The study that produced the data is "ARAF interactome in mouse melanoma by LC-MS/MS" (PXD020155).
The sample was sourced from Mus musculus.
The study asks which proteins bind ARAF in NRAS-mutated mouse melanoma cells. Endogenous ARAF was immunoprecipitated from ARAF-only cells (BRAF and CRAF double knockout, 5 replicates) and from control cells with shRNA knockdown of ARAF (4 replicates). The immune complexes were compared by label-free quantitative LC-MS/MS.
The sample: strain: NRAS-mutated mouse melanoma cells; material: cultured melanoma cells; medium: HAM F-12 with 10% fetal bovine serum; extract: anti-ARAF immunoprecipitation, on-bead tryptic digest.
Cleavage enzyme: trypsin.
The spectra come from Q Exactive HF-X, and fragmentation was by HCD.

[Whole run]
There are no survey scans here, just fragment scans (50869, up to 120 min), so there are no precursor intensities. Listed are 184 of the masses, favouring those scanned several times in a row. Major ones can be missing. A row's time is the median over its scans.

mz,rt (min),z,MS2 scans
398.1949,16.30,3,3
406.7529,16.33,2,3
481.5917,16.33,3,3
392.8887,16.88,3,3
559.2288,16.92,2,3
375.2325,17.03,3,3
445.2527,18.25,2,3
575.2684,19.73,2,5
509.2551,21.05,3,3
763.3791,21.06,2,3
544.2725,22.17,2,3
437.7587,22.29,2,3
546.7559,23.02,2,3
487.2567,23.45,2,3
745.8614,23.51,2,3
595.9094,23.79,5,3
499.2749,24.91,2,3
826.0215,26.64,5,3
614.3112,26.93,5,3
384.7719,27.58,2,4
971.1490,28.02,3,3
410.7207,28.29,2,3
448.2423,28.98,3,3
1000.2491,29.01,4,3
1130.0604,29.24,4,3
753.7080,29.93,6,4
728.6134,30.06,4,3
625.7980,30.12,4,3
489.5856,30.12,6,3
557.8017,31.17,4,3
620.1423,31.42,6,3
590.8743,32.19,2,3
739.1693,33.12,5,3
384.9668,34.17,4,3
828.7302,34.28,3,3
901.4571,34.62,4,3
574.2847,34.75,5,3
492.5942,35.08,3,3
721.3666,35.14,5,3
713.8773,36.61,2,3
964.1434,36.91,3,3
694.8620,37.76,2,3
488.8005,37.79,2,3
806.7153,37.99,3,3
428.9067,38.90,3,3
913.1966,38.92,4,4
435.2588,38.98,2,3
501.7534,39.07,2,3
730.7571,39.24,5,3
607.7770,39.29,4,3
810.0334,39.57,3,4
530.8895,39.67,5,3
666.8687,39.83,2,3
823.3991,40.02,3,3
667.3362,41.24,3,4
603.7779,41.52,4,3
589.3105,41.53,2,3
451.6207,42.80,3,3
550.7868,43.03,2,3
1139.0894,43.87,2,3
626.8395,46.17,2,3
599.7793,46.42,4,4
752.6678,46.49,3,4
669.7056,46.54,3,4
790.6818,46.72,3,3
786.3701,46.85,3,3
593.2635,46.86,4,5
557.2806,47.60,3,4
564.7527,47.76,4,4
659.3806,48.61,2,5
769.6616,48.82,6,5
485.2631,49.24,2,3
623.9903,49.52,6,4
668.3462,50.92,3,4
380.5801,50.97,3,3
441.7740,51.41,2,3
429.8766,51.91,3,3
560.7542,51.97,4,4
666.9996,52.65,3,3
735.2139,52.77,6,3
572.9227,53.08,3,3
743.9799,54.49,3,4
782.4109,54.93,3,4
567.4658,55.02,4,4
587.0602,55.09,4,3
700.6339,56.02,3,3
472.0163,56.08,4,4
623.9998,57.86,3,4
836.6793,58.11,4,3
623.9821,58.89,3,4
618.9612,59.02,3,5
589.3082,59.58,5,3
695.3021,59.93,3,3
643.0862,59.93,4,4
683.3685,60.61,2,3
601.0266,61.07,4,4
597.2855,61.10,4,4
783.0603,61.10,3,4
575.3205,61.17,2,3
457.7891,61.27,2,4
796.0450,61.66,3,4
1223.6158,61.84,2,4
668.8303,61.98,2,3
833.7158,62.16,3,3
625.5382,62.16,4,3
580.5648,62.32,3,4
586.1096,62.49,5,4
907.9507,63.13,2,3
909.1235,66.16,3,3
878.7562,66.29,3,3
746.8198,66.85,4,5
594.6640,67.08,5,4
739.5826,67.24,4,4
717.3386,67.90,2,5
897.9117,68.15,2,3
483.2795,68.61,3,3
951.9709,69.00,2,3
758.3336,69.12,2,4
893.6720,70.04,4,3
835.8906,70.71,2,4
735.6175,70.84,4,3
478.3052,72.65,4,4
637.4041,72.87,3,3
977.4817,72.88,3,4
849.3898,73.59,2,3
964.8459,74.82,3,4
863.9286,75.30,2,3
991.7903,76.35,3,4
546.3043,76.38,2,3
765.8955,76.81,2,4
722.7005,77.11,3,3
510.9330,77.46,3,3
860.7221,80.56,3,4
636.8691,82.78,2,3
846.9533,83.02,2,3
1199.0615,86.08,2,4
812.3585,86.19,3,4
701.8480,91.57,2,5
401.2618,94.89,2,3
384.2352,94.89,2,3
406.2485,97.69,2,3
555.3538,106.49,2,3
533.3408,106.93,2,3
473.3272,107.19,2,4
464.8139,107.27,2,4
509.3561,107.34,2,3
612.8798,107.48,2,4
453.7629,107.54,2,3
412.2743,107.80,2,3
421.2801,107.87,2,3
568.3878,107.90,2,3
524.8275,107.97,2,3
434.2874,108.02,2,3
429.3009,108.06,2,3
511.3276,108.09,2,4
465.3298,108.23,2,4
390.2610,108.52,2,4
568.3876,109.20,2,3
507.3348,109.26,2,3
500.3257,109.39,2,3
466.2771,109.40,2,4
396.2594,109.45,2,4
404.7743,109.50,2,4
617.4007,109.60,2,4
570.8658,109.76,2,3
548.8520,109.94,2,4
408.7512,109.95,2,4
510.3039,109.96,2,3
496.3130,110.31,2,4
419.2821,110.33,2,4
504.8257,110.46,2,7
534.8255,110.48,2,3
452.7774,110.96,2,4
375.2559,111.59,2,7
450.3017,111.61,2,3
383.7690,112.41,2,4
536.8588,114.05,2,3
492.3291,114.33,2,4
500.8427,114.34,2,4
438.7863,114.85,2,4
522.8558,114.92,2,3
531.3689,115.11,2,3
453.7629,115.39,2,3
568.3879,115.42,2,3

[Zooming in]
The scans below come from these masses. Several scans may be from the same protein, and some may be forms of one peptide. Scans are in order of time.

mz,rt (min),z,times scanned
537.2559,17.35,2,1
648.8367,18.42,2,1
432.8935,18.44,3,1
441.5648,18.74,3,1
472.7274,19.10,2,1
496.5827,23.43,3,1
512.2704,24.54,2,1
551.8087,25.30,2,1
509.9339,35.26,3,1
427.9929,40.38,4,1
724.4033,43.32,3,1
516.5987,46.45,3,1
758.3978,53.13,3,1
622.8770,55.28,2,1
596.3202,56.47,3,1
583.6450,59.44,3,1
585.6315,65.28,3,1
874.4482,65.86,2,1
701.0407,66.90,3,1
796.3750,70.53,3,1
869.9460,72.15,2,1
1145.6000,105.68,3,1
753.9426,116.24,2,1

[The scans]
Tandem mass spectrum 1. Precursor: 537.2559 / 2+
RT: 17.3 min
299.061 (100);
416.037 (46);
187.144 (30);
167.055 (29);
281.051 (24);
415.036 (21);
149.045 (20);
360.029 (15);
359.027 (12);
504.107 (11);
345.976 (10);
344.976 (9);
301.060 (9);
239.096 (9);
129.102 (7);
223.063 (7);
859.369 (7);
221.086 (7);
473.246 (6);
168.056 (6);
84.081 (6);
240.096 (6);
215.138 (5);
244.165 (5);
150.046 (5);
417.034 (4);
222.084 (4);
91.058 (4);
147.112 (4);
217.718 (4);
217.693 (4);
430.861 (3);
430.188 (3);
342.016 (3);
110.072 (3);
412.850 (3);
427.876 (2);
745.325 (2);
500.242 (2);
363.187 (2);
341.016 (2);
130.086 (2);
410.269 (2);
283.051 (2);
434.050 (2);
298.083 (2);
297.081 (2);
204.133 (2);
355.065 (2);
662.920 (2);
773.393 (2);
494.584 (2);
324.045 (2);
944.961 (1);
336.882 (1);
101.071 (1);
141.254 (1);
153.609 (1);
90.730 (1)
Annotated peaks: 84.08 -> imm. K-NH3, 110.07 -> imm. H, 129.10 -> y1-H2O, 130.09 -> y1-NH3, 147.11 -> y1, 187.14 -> a2, 215.14 -> b2, 363.19 -> y3, 430.19 -> y7++, 500.24 -> y4, 745.33 -> y6, 859.37 -> y7
Proposed sequence: TLNNMHSEK
Est. probability: 90%
Not ruled out: none in contention
Protein: Nuclear receptor subfamily 1 group D member 1 (Nr1d1, Q3UV55)

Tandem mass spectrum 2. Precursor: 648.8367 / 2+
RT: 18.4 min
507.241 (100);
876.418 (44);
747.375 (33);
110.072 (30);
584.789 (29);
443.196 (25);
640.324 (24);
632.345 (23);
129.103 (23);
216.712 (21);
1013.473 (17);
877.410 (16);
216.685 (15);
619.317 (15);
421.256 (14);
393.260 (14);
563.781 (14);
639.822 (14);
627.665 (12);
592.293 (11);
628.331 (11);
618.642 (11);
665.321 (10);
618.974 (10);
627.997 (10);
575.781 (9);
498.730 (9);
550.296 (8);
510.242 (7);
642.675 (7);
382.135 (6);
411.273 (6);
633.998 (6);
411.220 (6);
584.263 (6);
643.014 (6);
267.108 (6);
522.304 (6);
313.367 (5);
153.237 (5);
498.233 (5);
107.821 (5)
Annotated peaks: 110.07 -> imm. H, 129.10 -> y1-H2O, 267.11 -> int(HE), 382.14 -> int(HED), 393.26 -> a4, 421.26 -> b4, 498.23 -> y8-H2O++, 498.73 -> y8-NH3++, 507.24 -> y8++, 522.30 -> a5, 550.30 -> b5, 563.78 -> y9++, 575.78 -> b10++, 592.29 -> y10++, 632.35 -> y5, 639.82 -> precursor-H2O++, 640.32 -> precursor-NH3++, 665.32 -> b6, 747.38 -> y6, 876.42 -> y7, 1013.47 -> y8
Proposed sequence: LGIHEDSQNRK
Est. probability: 99%
Not ruled out: none in contention
Protein: Heat shock protein HSP 90-alpha (Hsp90aa1, P07901)

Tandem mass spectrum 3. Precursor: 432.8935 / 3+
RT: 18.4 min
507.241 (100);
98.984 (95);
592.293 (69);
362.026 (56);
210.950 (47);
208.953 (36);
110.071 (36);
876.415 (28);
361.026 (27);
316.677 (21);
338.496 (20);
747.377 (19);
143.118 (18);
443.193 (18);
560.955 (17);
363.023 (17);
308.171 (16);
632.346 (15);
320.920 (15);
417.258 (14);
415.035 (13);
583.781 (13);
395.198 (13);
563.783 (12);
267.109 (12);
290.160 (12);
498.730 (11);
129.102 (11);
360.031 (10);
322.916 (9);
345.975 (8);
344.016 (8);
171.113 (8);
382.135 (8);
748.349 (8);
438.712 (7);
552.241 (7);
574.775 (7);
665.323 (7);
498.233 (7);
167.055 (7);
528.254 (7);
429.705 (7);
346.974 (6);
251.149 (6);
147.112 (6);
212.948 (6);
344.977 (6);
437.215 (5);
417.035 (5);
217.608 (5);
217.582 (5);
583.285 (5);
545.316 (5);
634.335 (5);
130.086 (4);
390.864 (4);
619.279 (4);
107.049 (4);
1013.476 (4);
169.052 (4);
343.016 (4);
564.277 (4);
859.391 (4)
Same neutral mass as scan 2, at another charge and at about the same time. Recurring here: that scan's b6, y5, y6, y7, y8, y8++, y9++ and y10++.
Annotated peaks: 110.07 -> imm. H, 129.10 -> y1-H2O, 130.09 -> y1-NH3, 143.12 -> a2, 147.11 -> y1, 171.11 -> b2, 251.15 -> int(IH), 267.11 -> int(HE), 308.17 -> int(GIH), 316.68 -> y5++, 338.50 -> y8+++, 382.14 -> int(HED), 395.20 -> y10+++, 417.26 -> y3, 429.71 -> y7-H2O++, 437.22 -> int(GIHE), 438.71 -> y7++, 498.23 -> y8-H2O++, 498.73 -> y8-NH3++, 507.24 -> y8++, 545.32 -> y4, 563.78 -> y9++, 583.29 -> y10-H2O++, 583.78 -> y10-NH3++, 592.29 -> y10++, 632.35 -> y5, 665.32 -> b6, 747.38 -> y6, 859.39 -> y7-NH3, 876.42 -> y7, 1013.48 -> y8
Proposed sequence: LGIHEDSQNRK
Est. probability: 99%
Not ruled out: none in contention
Protein: Heat shock protein HSP 90-alpha (Hsp90aa1, P07901)

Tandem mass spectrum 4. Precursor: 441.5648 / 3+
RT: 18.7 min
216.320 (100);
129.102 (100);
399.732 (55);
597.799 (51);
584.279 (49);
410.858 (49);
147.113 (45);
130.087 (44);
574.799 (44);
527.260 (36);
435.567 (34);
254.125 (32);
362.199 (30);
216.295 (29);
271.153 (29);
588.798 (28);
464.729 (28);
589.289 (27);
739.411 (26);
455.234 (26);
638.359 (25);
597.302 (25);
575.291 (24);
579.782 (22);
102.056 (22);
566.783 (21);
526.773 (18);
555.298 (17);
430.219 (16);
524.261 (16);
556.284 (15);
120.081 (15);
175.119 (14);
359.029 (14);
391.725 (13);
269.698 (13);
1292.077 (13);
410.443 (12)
Annotated peaks: 102.06 -> imm. E, 120.08 -> imm. F, 129.10 -> y1-H2O, 130.09 -> y1-NH3, 147.11 -> y1, 254.13 -> b2-NH3, 271.15 -> b2, 435.57 -> precursor-H2O+++, 455.23 -> b4, 464.73 -> b8++, 526.77 -> y9++, 556.28 -> a5, 579.78 -> b10-H2O++, 584.28 -> b5, 588.80 -> b10++, 638.36 -> y5, 739.41 -> y6
Proposed sequence: NRPSETSRFTK
Est. probability: 99%
Not ruled out: none in contention
Protein: Nuclear receptor subfamily 1 group D member 1 (Nr1d1, Q3UV55)

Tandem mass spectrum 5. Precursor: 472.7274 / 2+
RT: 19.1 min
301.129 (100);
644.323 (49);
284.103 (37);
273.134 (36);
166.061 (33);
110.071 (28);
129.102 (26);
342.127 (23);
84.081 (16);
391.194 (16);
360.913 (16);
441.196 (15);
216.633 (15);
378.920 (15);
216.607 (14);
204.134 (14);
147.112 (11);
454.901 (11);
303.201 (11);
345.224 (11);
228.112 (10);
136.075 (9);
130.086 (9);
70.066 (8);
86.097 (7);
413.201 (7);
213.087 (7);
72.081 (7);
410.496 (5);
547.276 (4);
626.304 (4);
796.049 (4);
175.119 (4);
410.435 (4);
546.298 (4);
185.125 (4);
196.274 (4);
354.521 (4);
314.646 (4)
Annotated peaks: 70.07 -> imm. P, 72.08 -> imm. V, 84.08 -> imm. K-NH3, 110.07 -> imm. H, 129.10 -> y1-H2O, 130.09 -> y1-NH3, 136.08 -> imm. Y, 147.11 -> y1, 204.13 -> y2, 213.09 -> int(PD), 273.13 -> a2, 301.13 -> b2, 303.20 -> y3, 342.13 -> int(PDE), 391.19 -> y7++, 441.20 -> int(PDEV), 547.28 -> y5, 644.32 -> y6
Proposed sequence: YHPDEVGK
Est. probability: 99%
Not ruled out: none in contention
Protein: Serrate RNA effector molecule homolog (Srrt, Q99MR6)

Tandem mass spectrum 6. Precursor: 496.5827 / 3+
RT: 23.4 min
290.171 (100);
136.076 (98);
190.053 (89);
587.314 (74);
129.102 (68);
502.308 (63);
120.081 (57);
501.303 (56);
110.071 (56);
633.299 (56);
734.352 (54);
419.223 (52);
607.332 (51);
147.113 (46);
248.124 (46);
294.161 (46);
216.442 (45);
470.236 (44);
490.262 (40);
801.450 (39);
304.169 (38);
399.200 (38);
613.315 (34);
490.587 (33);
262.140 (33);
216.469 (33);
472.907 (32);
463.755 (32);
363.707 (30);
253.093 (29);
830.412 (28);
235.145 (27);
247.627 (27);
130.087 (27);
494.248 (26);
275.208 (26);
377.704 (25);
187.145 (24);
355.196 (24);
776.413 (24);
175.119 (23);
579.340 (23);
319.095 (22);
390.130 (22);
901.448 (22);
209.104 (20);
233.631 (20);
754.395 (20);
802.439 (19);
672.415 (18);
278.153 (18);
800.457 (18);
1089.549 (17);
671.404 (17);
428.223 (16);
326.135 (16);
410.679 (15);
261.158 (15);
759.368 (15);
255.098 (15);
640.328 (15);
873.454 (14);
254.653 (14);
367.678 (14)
Annotated peaks: 110.07 -> imm. H, 120.08 -> imm. F, 129.10 -> y1-H2O, 130.09 -> y1-NH3, 136.08 -> imm. Y, 147.11 -> y1, 209.10 -> b2, 247.63 -> b4++, 262.14 -> y2, 304.17 -> b5++, 367.68 -> y6++, 377.70 -> b6++, 399.20 -> y3, 419.22 -> b7-H2O++, 428.22 -> b7++, 470.24 -> y4, 472.91 -> y11+++, 490.59 -> precursor-H2O+++, 494.25 -> b4, 579.34 -> a5, 607.33 -> b5, 633.30 -> y5, 640.33 -> y10++, 734.35 -> y6, 754.40 -> b6, 1089.55 -> b9
Proposed sequence: AHREIFTYAHDK
Est. probability: 99%
Not ruled out: none in contention
Protein: Nuclear receptor subfamily 1 group D member 1 (Nr1d1, Q3UV55)

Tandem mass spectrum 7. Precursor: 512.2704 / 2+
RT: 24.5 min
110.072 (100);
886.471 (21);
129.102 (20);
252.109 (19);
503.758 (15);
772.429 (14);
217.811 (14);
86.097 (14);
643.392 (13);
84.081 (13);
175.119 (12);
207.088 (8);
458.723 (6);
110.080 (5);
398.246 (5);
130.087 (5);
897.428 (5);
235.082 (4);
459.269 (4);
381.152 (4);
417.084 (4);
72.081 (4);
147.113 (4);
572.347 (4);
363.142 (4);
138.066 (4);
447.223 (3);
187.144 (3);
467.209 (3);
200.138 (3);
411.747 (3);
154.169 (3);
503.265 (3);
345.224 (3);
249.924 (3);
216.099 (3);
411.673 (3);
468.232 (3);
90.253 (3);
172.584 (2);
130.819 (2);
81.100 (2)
Annotated peaks: 86.10 -> imm. L/I, 110.07 -> imm. H, 175.12 -> y1, 235.08 -> b2-NH3, 252.11 -> b2, 345.22 -> y3, 363.14 -> b3-H2O, 381.15 -> b3, 459.27 -> y4, 503.27 -> precursor-H2O++, 503.76 -> precursor-NH3++, 572.35 -> y5, 643.39 -> y6, 772.43 -> y7, 886.47 -> y8
Proposed sequence: HNEALNGLR
Est. probability: 99%
Not ruled out: none in contention
Protein: Nuclear receptor subfamily 1 group D member 1 (Nr1d1, Q3UV55)

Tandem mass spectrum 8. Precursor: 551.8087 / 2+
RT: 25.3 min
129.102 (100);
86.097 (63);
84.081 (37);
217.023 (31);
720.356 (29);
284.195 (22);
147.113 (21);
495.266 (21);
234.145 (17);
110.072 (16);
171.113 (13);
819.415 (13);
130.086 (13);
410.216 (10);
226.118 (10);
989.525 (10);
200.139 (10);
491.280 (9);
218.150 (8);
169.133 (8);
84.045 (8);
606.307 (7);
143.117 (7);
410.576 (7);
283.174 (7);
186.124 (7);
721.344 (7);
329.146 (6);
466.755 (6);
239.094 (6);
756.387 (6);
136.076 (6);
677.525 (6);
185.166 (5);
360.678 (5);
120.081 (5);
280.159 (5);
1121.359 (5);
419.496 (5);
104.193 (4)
Annotated peaks: 84.05 -> imm. E-H2O, 84.08 -> imm. K-NH3, 86.10 -> imm. L/I, 129.10 -> y1-H2O, 130.09 -> y1-NH3, 143.12 -> a2, 147.11 -> y1, 171.11 -> b2, 234.15 -> y2, 284.20 -> b3, 329.15 -> int(VND), 360.68 -> y6++, 410.22 -> y7++, 466.76 -> y8++, 491.28 -> y4, 495.27 -> y9++, 606.31 -> y5, 720.36 -> y6, 819.42 -> y7, 989.53 -> y9
Proposed sequence: LGLVNDKESK
Est. probability: 99%
Not ruled out: none in contention
Protein: Regulator of nonsense transcripts 2 (Upf2, A2AT37)

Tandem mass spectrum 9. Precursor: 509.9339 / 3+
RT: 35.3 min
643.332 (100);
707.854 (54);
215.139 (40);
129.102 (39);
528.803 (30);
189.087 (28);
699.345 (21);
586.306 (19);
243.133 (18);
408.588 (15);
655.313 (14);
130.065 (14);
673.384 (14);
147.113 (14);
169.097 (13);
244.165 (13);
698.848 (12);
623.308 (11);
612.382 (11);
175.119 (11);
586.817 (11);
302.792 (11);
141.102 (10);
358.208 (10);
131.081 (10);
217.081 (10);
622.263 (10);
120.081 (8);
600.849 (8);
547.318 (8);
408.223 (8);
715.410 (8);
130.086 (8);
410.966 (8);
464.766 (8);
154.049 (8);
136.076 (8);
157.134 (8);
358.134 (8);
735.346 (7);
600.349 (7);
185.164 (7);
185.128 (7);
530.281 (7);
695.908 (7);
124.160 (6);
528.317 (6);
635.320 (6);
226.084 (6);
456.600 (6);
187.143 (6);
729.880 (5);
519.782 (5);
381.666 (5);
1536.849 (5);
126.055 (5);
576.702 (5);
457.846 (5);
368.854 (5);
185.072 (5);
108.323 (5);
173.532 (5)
Annotated peaks: 175.12 -> y1, 215.14 -> a2, 243.13 -> b2, 358.13 -> int(NDQ), 408.22 -> y6++, 464.77 -> y7++, 528.80 -> y8++, 586.31 -> y9++, 643.33 -> y10++, 698.85 -> y11-H2O++, 699.35 -> y11-NH3++, 707.85 -> y11++
Proposed sequence: LENDQIENLRQR
Est. probability: 99%
Not ruled out: none in contention
Protein: Methionine--tRNA ligase, cytoplasmic (Mars1, Q68FL6)

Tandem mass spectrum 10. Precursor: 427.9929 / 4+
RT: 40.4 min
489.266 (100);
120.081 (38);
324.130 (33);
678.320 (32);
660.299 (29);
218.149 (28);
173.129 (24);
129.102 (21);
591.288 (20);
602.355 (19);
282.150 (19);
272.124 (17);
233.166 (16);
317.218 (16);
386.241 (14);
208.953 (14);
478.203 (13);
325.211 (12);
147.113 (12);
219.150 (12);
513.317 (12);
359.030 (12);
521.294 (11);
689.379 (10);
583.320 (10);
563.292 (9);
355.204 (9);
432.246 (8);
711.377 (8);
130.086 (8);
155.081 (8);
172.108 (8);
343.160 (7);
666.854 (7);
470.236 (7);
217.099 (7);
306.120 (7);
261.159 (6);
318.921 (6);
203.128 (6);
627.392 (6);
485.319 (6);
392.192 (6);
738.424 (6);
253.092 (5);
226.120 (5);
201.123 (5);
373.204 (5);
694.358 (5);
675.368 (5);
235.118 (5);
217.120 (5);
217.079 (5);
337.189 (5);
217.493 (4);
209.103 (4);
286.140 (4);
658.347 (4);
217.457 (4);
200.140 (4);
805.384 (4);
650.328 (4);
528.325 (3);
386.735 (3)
Annotated peaks: 120.08 -> imm. F, 129.10 -> y1-H2O, 130.09 -> y1-NH3, 147.11 -> y1, 200.14 -> y2-H2O, 201.12 -> y2-NH3, 218.15 -> y2, 233.17 -> a2, 261.16 -> b2, 355.20 -> y3, 470.24 -> y4, 583.32 -> y5, 666.85 -> y12-NH3++, 675.37 -> y12++, 694.36 -> y6-NH3, 711.38 -> y6
Proposed sequence: LFVIRGSPQQIDHAK
Est. probability: 99%
Not ruled out: none in contention
Protein: Far upstream element-binding protein 2 (Khsrp, Q3U0V1)
Looks chimeric with: GEHPGLSIGDVAK/3 at m/z 427.23, with 317.22 -> y3, 324.13 -> b3, 432.25 -> y4, 478.20 -> b5, 489.27 -> y5, 591.29 -> b6, 678.32 -> b7, 689.38 -> y7

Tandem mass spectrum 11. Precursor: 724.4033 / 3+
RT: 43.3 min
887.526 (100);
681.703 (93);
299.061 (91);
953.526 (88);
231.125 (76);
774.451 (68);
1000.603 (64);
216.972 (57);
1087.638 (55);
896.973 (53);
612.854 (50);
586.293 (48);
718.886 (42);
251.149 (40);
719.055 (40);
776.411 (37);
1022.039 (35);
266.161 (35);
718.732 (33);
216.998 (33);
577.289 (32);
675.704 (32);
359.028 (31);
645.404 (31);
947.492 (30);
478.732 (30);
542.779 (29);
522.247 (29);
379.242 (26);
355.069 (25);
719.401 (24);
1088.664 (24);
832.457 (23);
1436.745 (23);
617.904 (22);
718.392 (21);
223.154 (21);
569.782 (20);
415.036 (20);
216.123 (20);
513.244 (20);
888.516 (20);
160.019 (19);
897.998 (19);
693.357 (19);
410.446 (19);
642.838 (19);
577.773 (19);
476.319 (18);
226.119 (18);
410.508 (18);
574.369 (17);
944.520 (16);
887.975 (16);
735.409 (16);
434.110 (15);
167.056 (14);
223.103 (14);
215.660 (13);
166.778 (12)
Annotated peaks: 223.15 -> int(HL-CO), 251.15 -> int(HL), 266.16 -> b2, 379.24 -> b3, 542.78 -> b9++, 577.29 -> b10-H2O++, 577.77 -> b10-NH3++, 586.29 -> b10++, 612.85 -> y10++, 642.84 -> b11++, 645.40 -> y5, 681.70 -> y17+++, 718.39 -> precursor-H2O+++, 718.73 -> precursor-NH3+++, 718.89 -> y12++, 735.41 -> b6, 774.45 -> y6, 832.46 -> b7, 887.53 -> y7, 887.98 -> y15-H2O++, 896.97 -> y15++, 944.52 -> y16-H2O++, 947.49 -> b8, 953.53 -> y16++, 1000.60 -> y8, 1022.04 -> y17++, 1087.64 -> y9
Proposed sequence: KHLEINPDHSIIETLRQK
Est. probability: 99%
Not ruled out: none in contention
Protein: Heat shock protein HSP 90-alpha (Hsp90aa1, P07901)

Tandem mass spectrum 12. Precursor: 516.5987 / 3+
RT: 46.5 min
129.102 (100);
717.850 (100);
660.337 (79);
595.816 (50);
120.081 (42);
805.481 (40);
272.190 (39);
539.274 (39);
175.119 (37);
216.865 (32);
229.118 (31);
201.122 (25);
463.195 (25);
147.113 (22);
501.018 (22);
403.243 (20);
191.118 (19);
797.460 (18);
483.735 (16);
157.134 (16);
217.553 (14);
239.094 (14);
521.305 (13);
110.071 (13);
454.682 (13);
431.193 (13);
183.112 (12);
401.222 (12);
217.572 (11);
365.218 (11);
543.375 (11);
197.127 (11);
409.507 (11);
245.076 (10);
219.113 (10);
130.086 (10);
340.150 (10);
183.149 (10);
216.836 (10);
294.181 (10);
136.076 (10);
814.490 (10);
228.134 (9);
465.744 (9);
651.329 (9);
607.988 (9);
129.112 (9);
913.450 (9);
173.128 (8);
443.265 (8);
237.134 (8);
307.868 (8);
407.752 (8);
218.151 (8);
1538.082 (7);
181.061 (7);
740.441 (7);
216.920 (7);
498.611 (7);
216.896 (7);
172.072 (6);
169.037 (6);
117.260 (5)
Annotated peaks: 120.08 -> imm. F, 129.11 -> imm. R, 175.12 -> y1, 201.12 -> a2, 229.12 -> b2, 340.15 -> b3-H2O, 401.22 -> y6++, 465.74 -> y7++, 539.27 -> y8++, 595.82 -> y9++, 651.33 -> y10-H2O++, 660.34 -> y10++, 717.85 -> y11++, 913.45 -> y7-NH3
Proposed sequence: LDELFEQERNVR
Est. probability: 99%
Not ruled out: none in contention
Protein: CXXC-type zinc finger protein 1 (Cxxc1, Q9CWW7)

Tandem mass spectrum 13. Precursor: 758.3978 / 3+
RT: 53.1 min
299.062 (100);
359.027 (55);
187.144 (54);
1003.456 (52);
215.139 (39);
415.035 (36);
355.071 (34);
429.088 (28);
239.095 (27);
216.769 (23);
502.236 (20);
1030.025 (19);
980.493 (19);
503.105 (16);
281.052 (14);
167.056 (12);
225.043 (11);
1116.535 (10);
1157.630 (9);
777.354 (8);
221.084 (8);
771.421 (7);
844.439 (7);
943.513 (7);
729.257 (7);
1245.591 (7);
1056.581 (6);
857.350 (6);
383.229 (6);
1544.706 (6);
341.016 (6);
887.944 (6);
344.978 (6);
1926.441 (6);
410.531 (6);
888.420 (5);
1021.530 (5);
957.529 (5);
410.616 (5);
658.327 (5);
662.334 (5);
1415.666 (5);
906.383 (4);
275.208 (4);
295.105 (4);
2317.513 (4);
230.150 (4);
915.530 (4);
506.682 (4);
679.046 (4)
Annotated peaks: 187.14 -> a2, 215.14 -> b2, 275.21 -> y2, 383.23 -> b4-H2O, 502.24 -> y8++, 662.33 -> y5, 729.26 -> int(PEDEEE), 777.35 -> y6, 915.53 -> b9, 980.49 -> y17++, 1003.46 -> y8, 1021.53 -> y18-NH3++, 1030.03 -> y18++, 1116.54 -> y9, 1157.63 -> b11, 1245.59 -> y10, 1415.67 -> y12, 1544.71 -> y13
Proposed sequence: TLVSVTKEGLELPEDEEEKK
Est. probability: 99%
Not ruled out: none in contention
Protein: Heat shock protein HSP 90-alpha (Hsp90aa1, P07901)

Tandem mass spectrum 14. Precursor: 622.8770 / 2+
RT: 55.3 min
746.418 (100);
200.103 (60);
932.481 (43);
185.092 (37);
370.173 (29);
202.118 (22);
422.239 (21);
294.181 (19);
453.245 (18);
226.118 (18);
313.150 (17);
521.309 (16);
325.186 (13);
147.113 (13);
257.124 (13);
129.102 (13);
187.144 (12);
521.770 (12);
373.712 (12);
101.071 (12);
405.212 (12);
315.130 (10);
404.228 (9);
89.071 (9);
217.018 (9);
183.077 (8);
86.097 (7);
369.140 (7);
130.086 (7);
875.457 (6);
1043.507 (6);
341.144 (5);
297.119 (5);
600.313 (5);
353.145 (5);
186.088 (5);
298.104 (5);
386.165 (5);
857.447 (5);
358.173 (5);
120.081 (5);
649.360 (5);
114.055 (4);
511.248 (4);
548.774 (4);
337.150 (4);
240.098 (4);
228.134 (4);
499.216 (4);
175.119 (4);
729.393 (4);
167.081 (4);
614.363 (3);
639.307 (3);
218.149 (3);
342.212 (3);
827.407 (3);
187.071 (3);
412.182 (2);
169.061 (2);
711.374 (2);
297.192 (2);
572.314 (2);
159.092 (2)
Annotated peaks: no assignments
Proposed sequence: not identified

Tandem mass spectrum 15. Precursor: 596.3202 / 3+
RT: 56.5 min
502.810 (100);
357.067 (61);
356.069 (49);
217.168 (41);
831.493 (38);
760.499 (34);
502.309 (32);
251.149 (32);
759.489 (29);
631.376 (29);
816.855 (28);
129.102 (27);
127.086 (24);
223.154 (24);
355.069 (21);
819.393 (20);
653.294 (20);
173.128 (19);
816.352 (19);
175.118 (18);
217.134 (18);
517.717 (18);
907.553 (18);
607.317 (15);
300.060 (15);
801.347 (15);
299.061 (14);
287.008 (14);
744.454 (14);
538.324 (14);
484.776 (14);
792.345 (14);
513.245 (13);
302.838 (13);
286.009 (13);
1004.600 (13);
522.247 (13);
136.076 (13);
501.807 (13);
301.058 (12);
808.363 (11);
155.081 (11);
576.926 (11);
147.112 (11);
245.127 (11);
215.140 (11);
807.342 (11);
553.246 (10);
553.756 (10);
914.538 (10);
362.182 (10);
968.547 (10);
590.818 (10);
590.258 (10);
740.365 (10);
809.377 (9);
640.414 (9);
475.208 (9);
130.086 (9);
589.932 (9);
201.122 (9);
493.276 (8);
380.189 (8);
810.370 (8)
Annotated peaks: 175.12 -> y1, 223.15 -> a2, 251.15 -> b2, 362.18 -> b3-H2O, 380.19 -> b3, 484.78 -> y8++, 493.28 -> b4, 513.25 -> b9-H2O++, 522.25 -> b9++, 590.82 -> y10++, 607.32 -> b5, 631.38 -> y5, 744.45 -> y6, 819.39 -> b7, 831.49 -> y7, 968.55 -> y8
Proposed sequence: HLEINPDHSIIETLR
Est. probability: 99%
Not ruled out: none in contention
Protein: Heat shock protein HSP 90-alpha (Hsp90aa1, P07901)

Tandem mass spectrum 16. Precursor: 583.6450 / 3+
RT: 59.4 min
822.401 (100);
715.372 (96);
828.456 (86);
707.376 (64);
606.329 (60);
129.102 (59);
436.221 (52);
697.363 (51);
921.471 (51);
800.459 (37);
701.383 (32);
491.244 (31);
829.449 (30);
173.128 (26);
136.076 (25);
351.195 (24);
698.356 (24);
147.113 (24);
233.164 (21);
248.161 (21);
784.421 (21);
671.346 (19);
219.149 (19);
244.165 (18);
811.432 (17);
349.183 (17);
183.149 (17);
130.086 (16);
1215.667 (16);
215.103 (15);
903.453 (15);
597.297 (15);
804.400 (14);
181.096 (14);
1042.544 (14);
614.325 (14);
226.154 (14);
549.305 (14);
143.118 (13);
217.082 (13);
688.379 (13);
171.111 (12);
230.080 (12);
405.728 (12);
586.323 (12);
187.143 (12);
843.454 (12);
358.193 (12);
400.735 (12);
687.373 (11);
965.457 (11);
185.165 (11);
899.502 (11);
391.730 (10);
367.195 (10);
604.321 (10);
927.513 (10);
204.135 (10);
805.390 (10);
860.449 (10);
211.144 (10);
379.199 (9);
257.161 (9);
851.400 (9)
Annotated peaks: 129.10 -> y1-H2O, 130.09 -> y1-NH3, 143.12 -> int(GI-CO), 147.11 -> y1, 171.11 -> int(GI), 181.10 -> y3-H2O++, 215.10 -> int(VD), 217.08 -> int(DT), 248.16 -> y2, 349.18 -> b6-H2O++, 358.19 -> b6++, 379.20 -> y3, 405.73 -> b7-H2O++, 436.22 -> y4, 549.31 -> y5, 597.30 -> b5-NH3, 606.33 -> y6, 614.33 -> b5, 687.37 -> a6, 697.36 -> b6-H2O, 698.36 -> b6-NH3, 707.38 -> y7, 715.37 -> b6, 800.46 -> a7, 804.40 -> y8-H2O, 811.43 -> b7-NH3, 822.40 -> y8, 828.46 -> b7, 903.45 -> y9-H2O, 921.47 -> y9, 927.51 -> b8, 1042.54 -> b9
Proposed sequence: QDRTLTIVDTGIGMTK
Est. probability: 99%
Not ruled out: none in contention
Protein: Heat shock protein HSP 90-alpha (Hsp90aa1, P07901)
Looks chimeric with: KPLPDHVSIVEPKDEILPTTPISEQK/5 at m/z 582.92, with 226.15 -> b2, 491.24 -> y4, 688.38 -> b6, 701.38 -> y6, 1215.67 -> b11

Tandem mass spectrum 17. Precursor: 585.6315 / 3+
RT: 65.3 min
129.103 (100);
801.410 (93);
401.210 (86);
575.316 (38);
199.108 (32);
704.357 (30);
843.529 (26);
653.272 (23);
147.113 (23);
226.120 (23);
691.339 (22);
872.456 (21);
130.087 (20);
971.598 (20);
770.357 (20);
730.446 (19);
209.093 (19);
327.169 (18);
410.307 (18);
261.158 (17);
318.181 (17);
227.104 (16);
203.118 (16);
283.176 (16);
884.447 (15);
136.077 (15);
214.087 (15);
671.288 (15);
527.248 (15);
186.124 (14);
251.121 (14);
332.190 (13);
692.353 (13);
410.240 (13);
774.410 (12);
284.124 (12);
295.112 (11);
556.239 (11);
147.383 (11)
Annotated peaks: 129.10 -> y1-H2O, 130.09 -> y1-NH3, 147.11 -> y1, 199.11 -> int(PE-CO), 209.09 -> int(PE-H2O), 227.10 -> int(PE), 261.16 -> y2, 284.12 -> int(PEG), 295.11 -> b2, 332.19 -> y3, 401.21 -> y8++, 575.32 -> y6, 653.27 -> b5-H2O, 671.29 -> b5, 704.36 -> y7, 770.36 -> b6, 801.41 -> y8, 872.46 -> y9
Proposed sequence: FM(+15.99)QTFVLAPEGSVANK
Est. probability: 99%
Not ruled out: none in contention
Protein: Ras GTPase-activating protein-binding protein 1 (G3bp1, P97855)

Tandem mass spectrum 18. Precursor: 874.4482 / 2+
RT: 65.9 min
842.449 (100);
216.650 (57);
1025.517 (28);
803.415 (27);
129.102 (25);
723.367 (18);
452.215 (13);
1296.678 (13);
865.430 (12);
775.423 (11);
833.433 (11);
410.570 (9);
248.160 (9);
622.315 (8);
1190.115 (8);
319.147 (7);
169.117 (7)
Annotated peaks: 129.10 -> y1-H2O, 248.16 -> y2, 452.22 -> y4, 622.32 -> y6, 723.37 -> y7, 842.45 -> precursor-CH4SO++, 865.43 -> precursor-H2O++, 1025.52 -> b9, 1296.68 -> b12
Proposed sequence: (-17.03)-QDRTLTIVDTGIGM(+15.99)TK
Est. probability: 90%
Not ruled out: none in contention
Protein: Heat shock protein HSP 90-alpha (Hsp90aa1, P07901)

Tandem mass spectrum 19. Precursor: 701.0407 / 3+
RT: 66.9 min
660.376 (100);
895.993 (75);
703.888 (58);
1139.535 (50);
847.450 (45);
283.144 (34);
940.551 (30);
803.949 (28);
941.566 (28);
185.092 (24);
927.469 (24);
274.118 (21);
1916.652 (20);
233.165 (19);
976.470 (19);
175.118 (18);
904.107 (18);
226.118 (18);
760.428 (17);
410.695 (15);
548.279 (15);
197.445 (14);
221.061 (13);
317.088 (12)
Annotated peaks: 175.12 -> y1, 185.09 -> int(PS), 283.14 -> a2, 660.38 -> y12++, 703.89 -> y13++, 760.43 -> y14++, 803.95 -> y15++, 847.45 -> y16++, 895.99 -> y17++
Proposed sequence: YFPSSLSPVTPSEALPRPR
Est. probability: 90%
Not ruled out: none in contention
Protein: CXXC-type zinc finger protein 1 (Cxxc1, Q9CWW7)

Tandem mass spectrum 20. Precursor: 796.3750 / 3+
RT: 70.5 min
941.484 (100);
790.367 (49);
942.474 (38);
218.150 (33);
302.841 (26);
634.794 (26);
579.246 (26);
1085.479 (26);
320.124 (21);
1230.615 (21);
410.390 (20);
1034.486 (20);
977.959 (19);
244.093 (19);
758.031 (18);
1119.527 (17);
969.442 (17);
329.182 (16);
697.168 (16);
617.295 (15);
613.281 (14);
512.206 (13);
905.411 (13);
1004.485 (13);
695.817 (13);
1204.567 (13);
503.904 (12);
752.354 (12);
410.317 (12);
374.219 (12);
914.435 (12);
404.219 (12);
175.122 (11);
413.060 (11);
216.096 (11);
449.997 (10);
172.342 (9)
Annotated peaks: no assignments
Proposed sequence: unknown

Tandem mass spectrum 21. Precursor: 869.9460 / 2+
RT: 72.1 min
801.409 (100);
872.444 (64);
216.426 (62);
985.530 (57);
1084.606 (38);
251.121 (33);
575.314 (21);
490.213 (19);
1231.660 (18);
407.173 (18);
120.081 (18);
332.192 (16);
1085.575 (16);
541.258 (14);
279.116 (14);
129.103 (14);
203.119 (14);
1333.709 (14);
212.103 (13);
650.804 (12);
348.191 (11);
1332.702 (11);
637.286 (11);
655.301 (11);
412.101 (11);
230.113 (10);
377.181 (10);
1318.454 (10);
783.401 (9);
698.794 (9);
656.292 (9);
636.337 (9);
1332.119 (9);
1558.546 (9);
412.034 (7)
Compared with scan 17, the neutral mass is about 16.00 Da lighter. Shared peaks include scan 17's y3, y6, y8 and y9. Shifted by that mass: that scan's b2 to 279.12.
Annotated peaks: 120.08 -> imm. F, 129.10 -> y1-H2O, 212.10 -> int(QT-H2O), 230.11 -> int(QT), 251.12 -> a2, 279.12 -> b2, 332.19 -> y3, 348.19 -> int(TFV), 377.18 -> int(QTF), 407.17 -> b3, 490.21 -> b4-H2O, 541.26 -> int(PEGSVA), 575.31 -> y6, 637.29 -> b5-H2O, 783.40 -> y8-H2O, 801.41 -> y8, 872.44 -> y9, 985.53 -> y10, 1084.61 -> y11, 1231.66 -> y12, 1332.70 -> y13, 1333.71 -> y13 isotope
Proposed sequence: FMQTFVLAPEGSVANK
Est. probability: 99%
Not ruled out: none in contention
Protein: Ras GTPase-activating protein-binding protein 1 (G3bp1, P97855)

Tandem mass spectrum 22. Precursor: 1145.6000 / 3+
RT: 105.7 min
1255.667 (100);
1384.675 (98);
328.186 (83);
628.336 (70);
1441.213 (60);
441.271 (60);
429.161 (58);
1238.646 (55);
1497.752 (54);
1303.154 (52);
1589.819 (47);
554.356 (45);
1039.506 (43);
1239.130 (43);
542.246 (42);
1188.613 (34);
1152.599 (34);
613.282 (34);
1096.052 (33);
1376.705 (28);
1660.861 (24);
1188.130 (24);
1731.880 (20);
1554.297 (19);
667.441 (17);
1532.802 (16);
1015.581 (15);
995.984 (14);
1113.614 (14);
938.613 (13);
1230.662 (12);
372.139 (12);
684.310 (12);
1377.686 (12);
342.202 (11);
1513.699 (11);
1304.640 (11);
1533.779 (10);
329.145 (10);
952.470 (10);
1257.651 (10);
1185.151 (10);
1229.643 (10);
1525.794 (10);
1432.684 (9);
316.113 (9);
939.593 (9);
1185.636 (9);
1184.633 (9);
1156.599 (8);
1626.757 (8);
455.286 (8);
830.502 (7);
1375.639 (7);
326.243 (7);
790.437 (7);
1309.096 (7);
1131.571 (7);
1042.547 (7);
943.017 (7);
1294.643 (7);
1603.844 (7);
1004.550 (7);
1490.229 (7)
Annotated peaks: 326.24 -> int(LVI), 328.19 -> b3, 441.27 -> b4, 554.36 -> b5, 628.34 -> y10++, 667.44 -> b6, 830.50 -> b7, 952.47 -> y16++, 995.98 -> y17++, 1039.51 -> y18++, 1096.05 -> y19++, 1113.61 -> b10-H2O, 1152.60 -> y20++, 1188.13 -> y21++, 1229.64 -> y22-H2O++, 1238.65 -> y22++, 1255.67 -> y10, 1294.64 -> y23-NH3++, 1303.15 -> y23++, 1384.68 -> y24++, 1441.21 -> y25++, 1497.75 -> y26++, 1554.30 -> y27++, 1603.84 -> y28++
Proposed sequence: DLVILLYETALLSSGFSLEDPQTHANRIYR
Est. probability: 90%
Not ruled out: none in contention
Protein: Heat shock protein HSP 90-alpha (Hsp90aa1, P07901)

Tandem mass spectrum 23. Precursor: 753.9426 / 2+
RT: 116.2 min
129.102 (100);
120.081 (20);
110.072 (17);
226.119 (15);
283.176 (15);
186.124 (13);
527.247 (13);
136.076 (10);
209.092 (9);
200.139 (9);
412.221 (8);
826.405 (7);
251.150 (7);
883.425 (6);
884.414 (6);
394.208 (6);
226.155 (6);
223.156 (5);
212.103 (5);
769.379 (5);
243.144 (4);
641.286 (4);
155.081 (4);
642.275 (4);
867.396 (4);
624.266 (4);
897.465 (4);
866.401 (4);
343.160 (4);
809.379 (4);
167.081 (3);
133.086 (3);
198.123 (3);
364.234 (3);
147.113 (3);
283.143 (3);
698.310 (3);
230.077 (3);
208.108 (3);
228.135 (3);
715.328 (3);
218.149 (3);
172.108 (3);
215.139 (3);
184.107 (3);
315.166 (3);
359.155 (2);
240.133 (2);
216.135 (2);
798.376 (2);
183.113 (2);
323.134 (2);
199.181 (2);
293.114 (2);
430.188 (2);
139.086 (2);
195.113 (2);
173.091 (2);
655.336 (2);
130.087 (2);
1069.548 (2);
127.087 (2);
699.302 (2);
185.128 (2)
Annotated peaks: 127.09 -> a2, 129.10 -> y1-H2O, 130.09 -> y1-NH3, 147.11 -> y1, 155.08 -> b2, 186.12 -> y2-H2O, 198.12 -> a3, 208.11 -> b3-H2O, 226.12 -> b3, 283.14 -> b4
Proposed sequence: GPAGLPWERLLIGK
Est. probability: 30%
Not ruled out: none in contention
Protein: RIKEN cDNA 7530416G11 gene (7530416G11Rik, J3QJX6), if the peptide is right

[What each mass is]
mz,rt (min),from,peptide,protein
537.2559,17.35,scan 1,TLNNMHSEK,Nr1d1
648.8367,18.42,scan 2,LGIHEDSQNRK,Hsp90aa1
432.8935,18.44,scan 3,LGIHEDSQNRK,Hsp90aa1
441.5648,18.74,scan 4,NRPSETSRFTK,Nr1d1
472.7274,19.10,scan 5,YHPDEVGK,Srrt
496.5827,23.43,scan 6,AHREIFTYAHDK,Nr1d1
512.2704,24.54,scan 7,HNEALNGLR,Nr1d1
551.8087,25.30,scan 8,LGLVNDKESK,Upf2
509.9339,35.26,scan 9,LENDQIENLRQR,Mars1
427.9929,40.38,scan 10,LFVIRGSPQQIDHAK,Khsrp
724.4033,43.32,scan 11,KHLEINPDHSIIETLRQK,Hsp90aa1
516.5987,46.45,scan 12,LDELFEQERNVR,Cxxc1
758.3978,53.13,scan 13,TLVSVTKEGLELPEDEEEKK,Hsp90aa1
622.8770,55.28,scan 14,unassigned,-
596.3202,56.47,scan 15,HLEINPDHSIIETLR,Hsp90aa1
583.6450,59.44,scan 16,QDRTLTIVDTGIGMTK,Hsp90aa1
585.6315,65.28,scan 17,FM(+15.99)QTFVLAPEGSVANK,G3bp1
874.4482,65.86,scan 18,(-17.03)-QDRTLTIVDTGIGM(+15.99)TK,Hsp90aa1
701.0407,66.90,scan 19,YFPSSLSPVTPSEALPRPR,Cxxc1
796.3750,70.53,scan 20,unassigned,-
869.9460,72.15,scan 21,FMQTFVLAPEGSVANK,G3bp1
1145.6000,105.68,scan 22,DLVILLYETALLSSGFSLEDPQTHANRIYR,Hsp90aa1
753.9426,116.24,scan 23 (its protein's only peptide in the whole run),GPAGLPWERLLIGK (only a guess),"RIKEN cDNA 7530416G11 gene (J3QJX6), if the peptide is right (rests on one peptide)"

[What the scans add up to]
- Scans 1, 4, 6 and 7: 4 peptides of Nuclear receptor subfamily 1 group D member 1 (Nr1d1, Q3UV55). These scans cover residues 296-307, 352-360, 578-588 and 598-606 of its 615 residues.
- Scans 2, 3, 11, 13, 15, 16, 18 and 22: 6 peptides of Heat shock protein HSP 90-alpha (Hsp90aa1, P07901). These scans cover residues 85-100, 448-458, 541-560, 633-650 and 662-691 of its 733 residues.
- Scans 12 and 19: 2 peptides of CXXC-type zinc finger protein 1 (Cxxc1, Q9CWW7). These scans cover residues 222-240 and 616-627 of its 660 residues.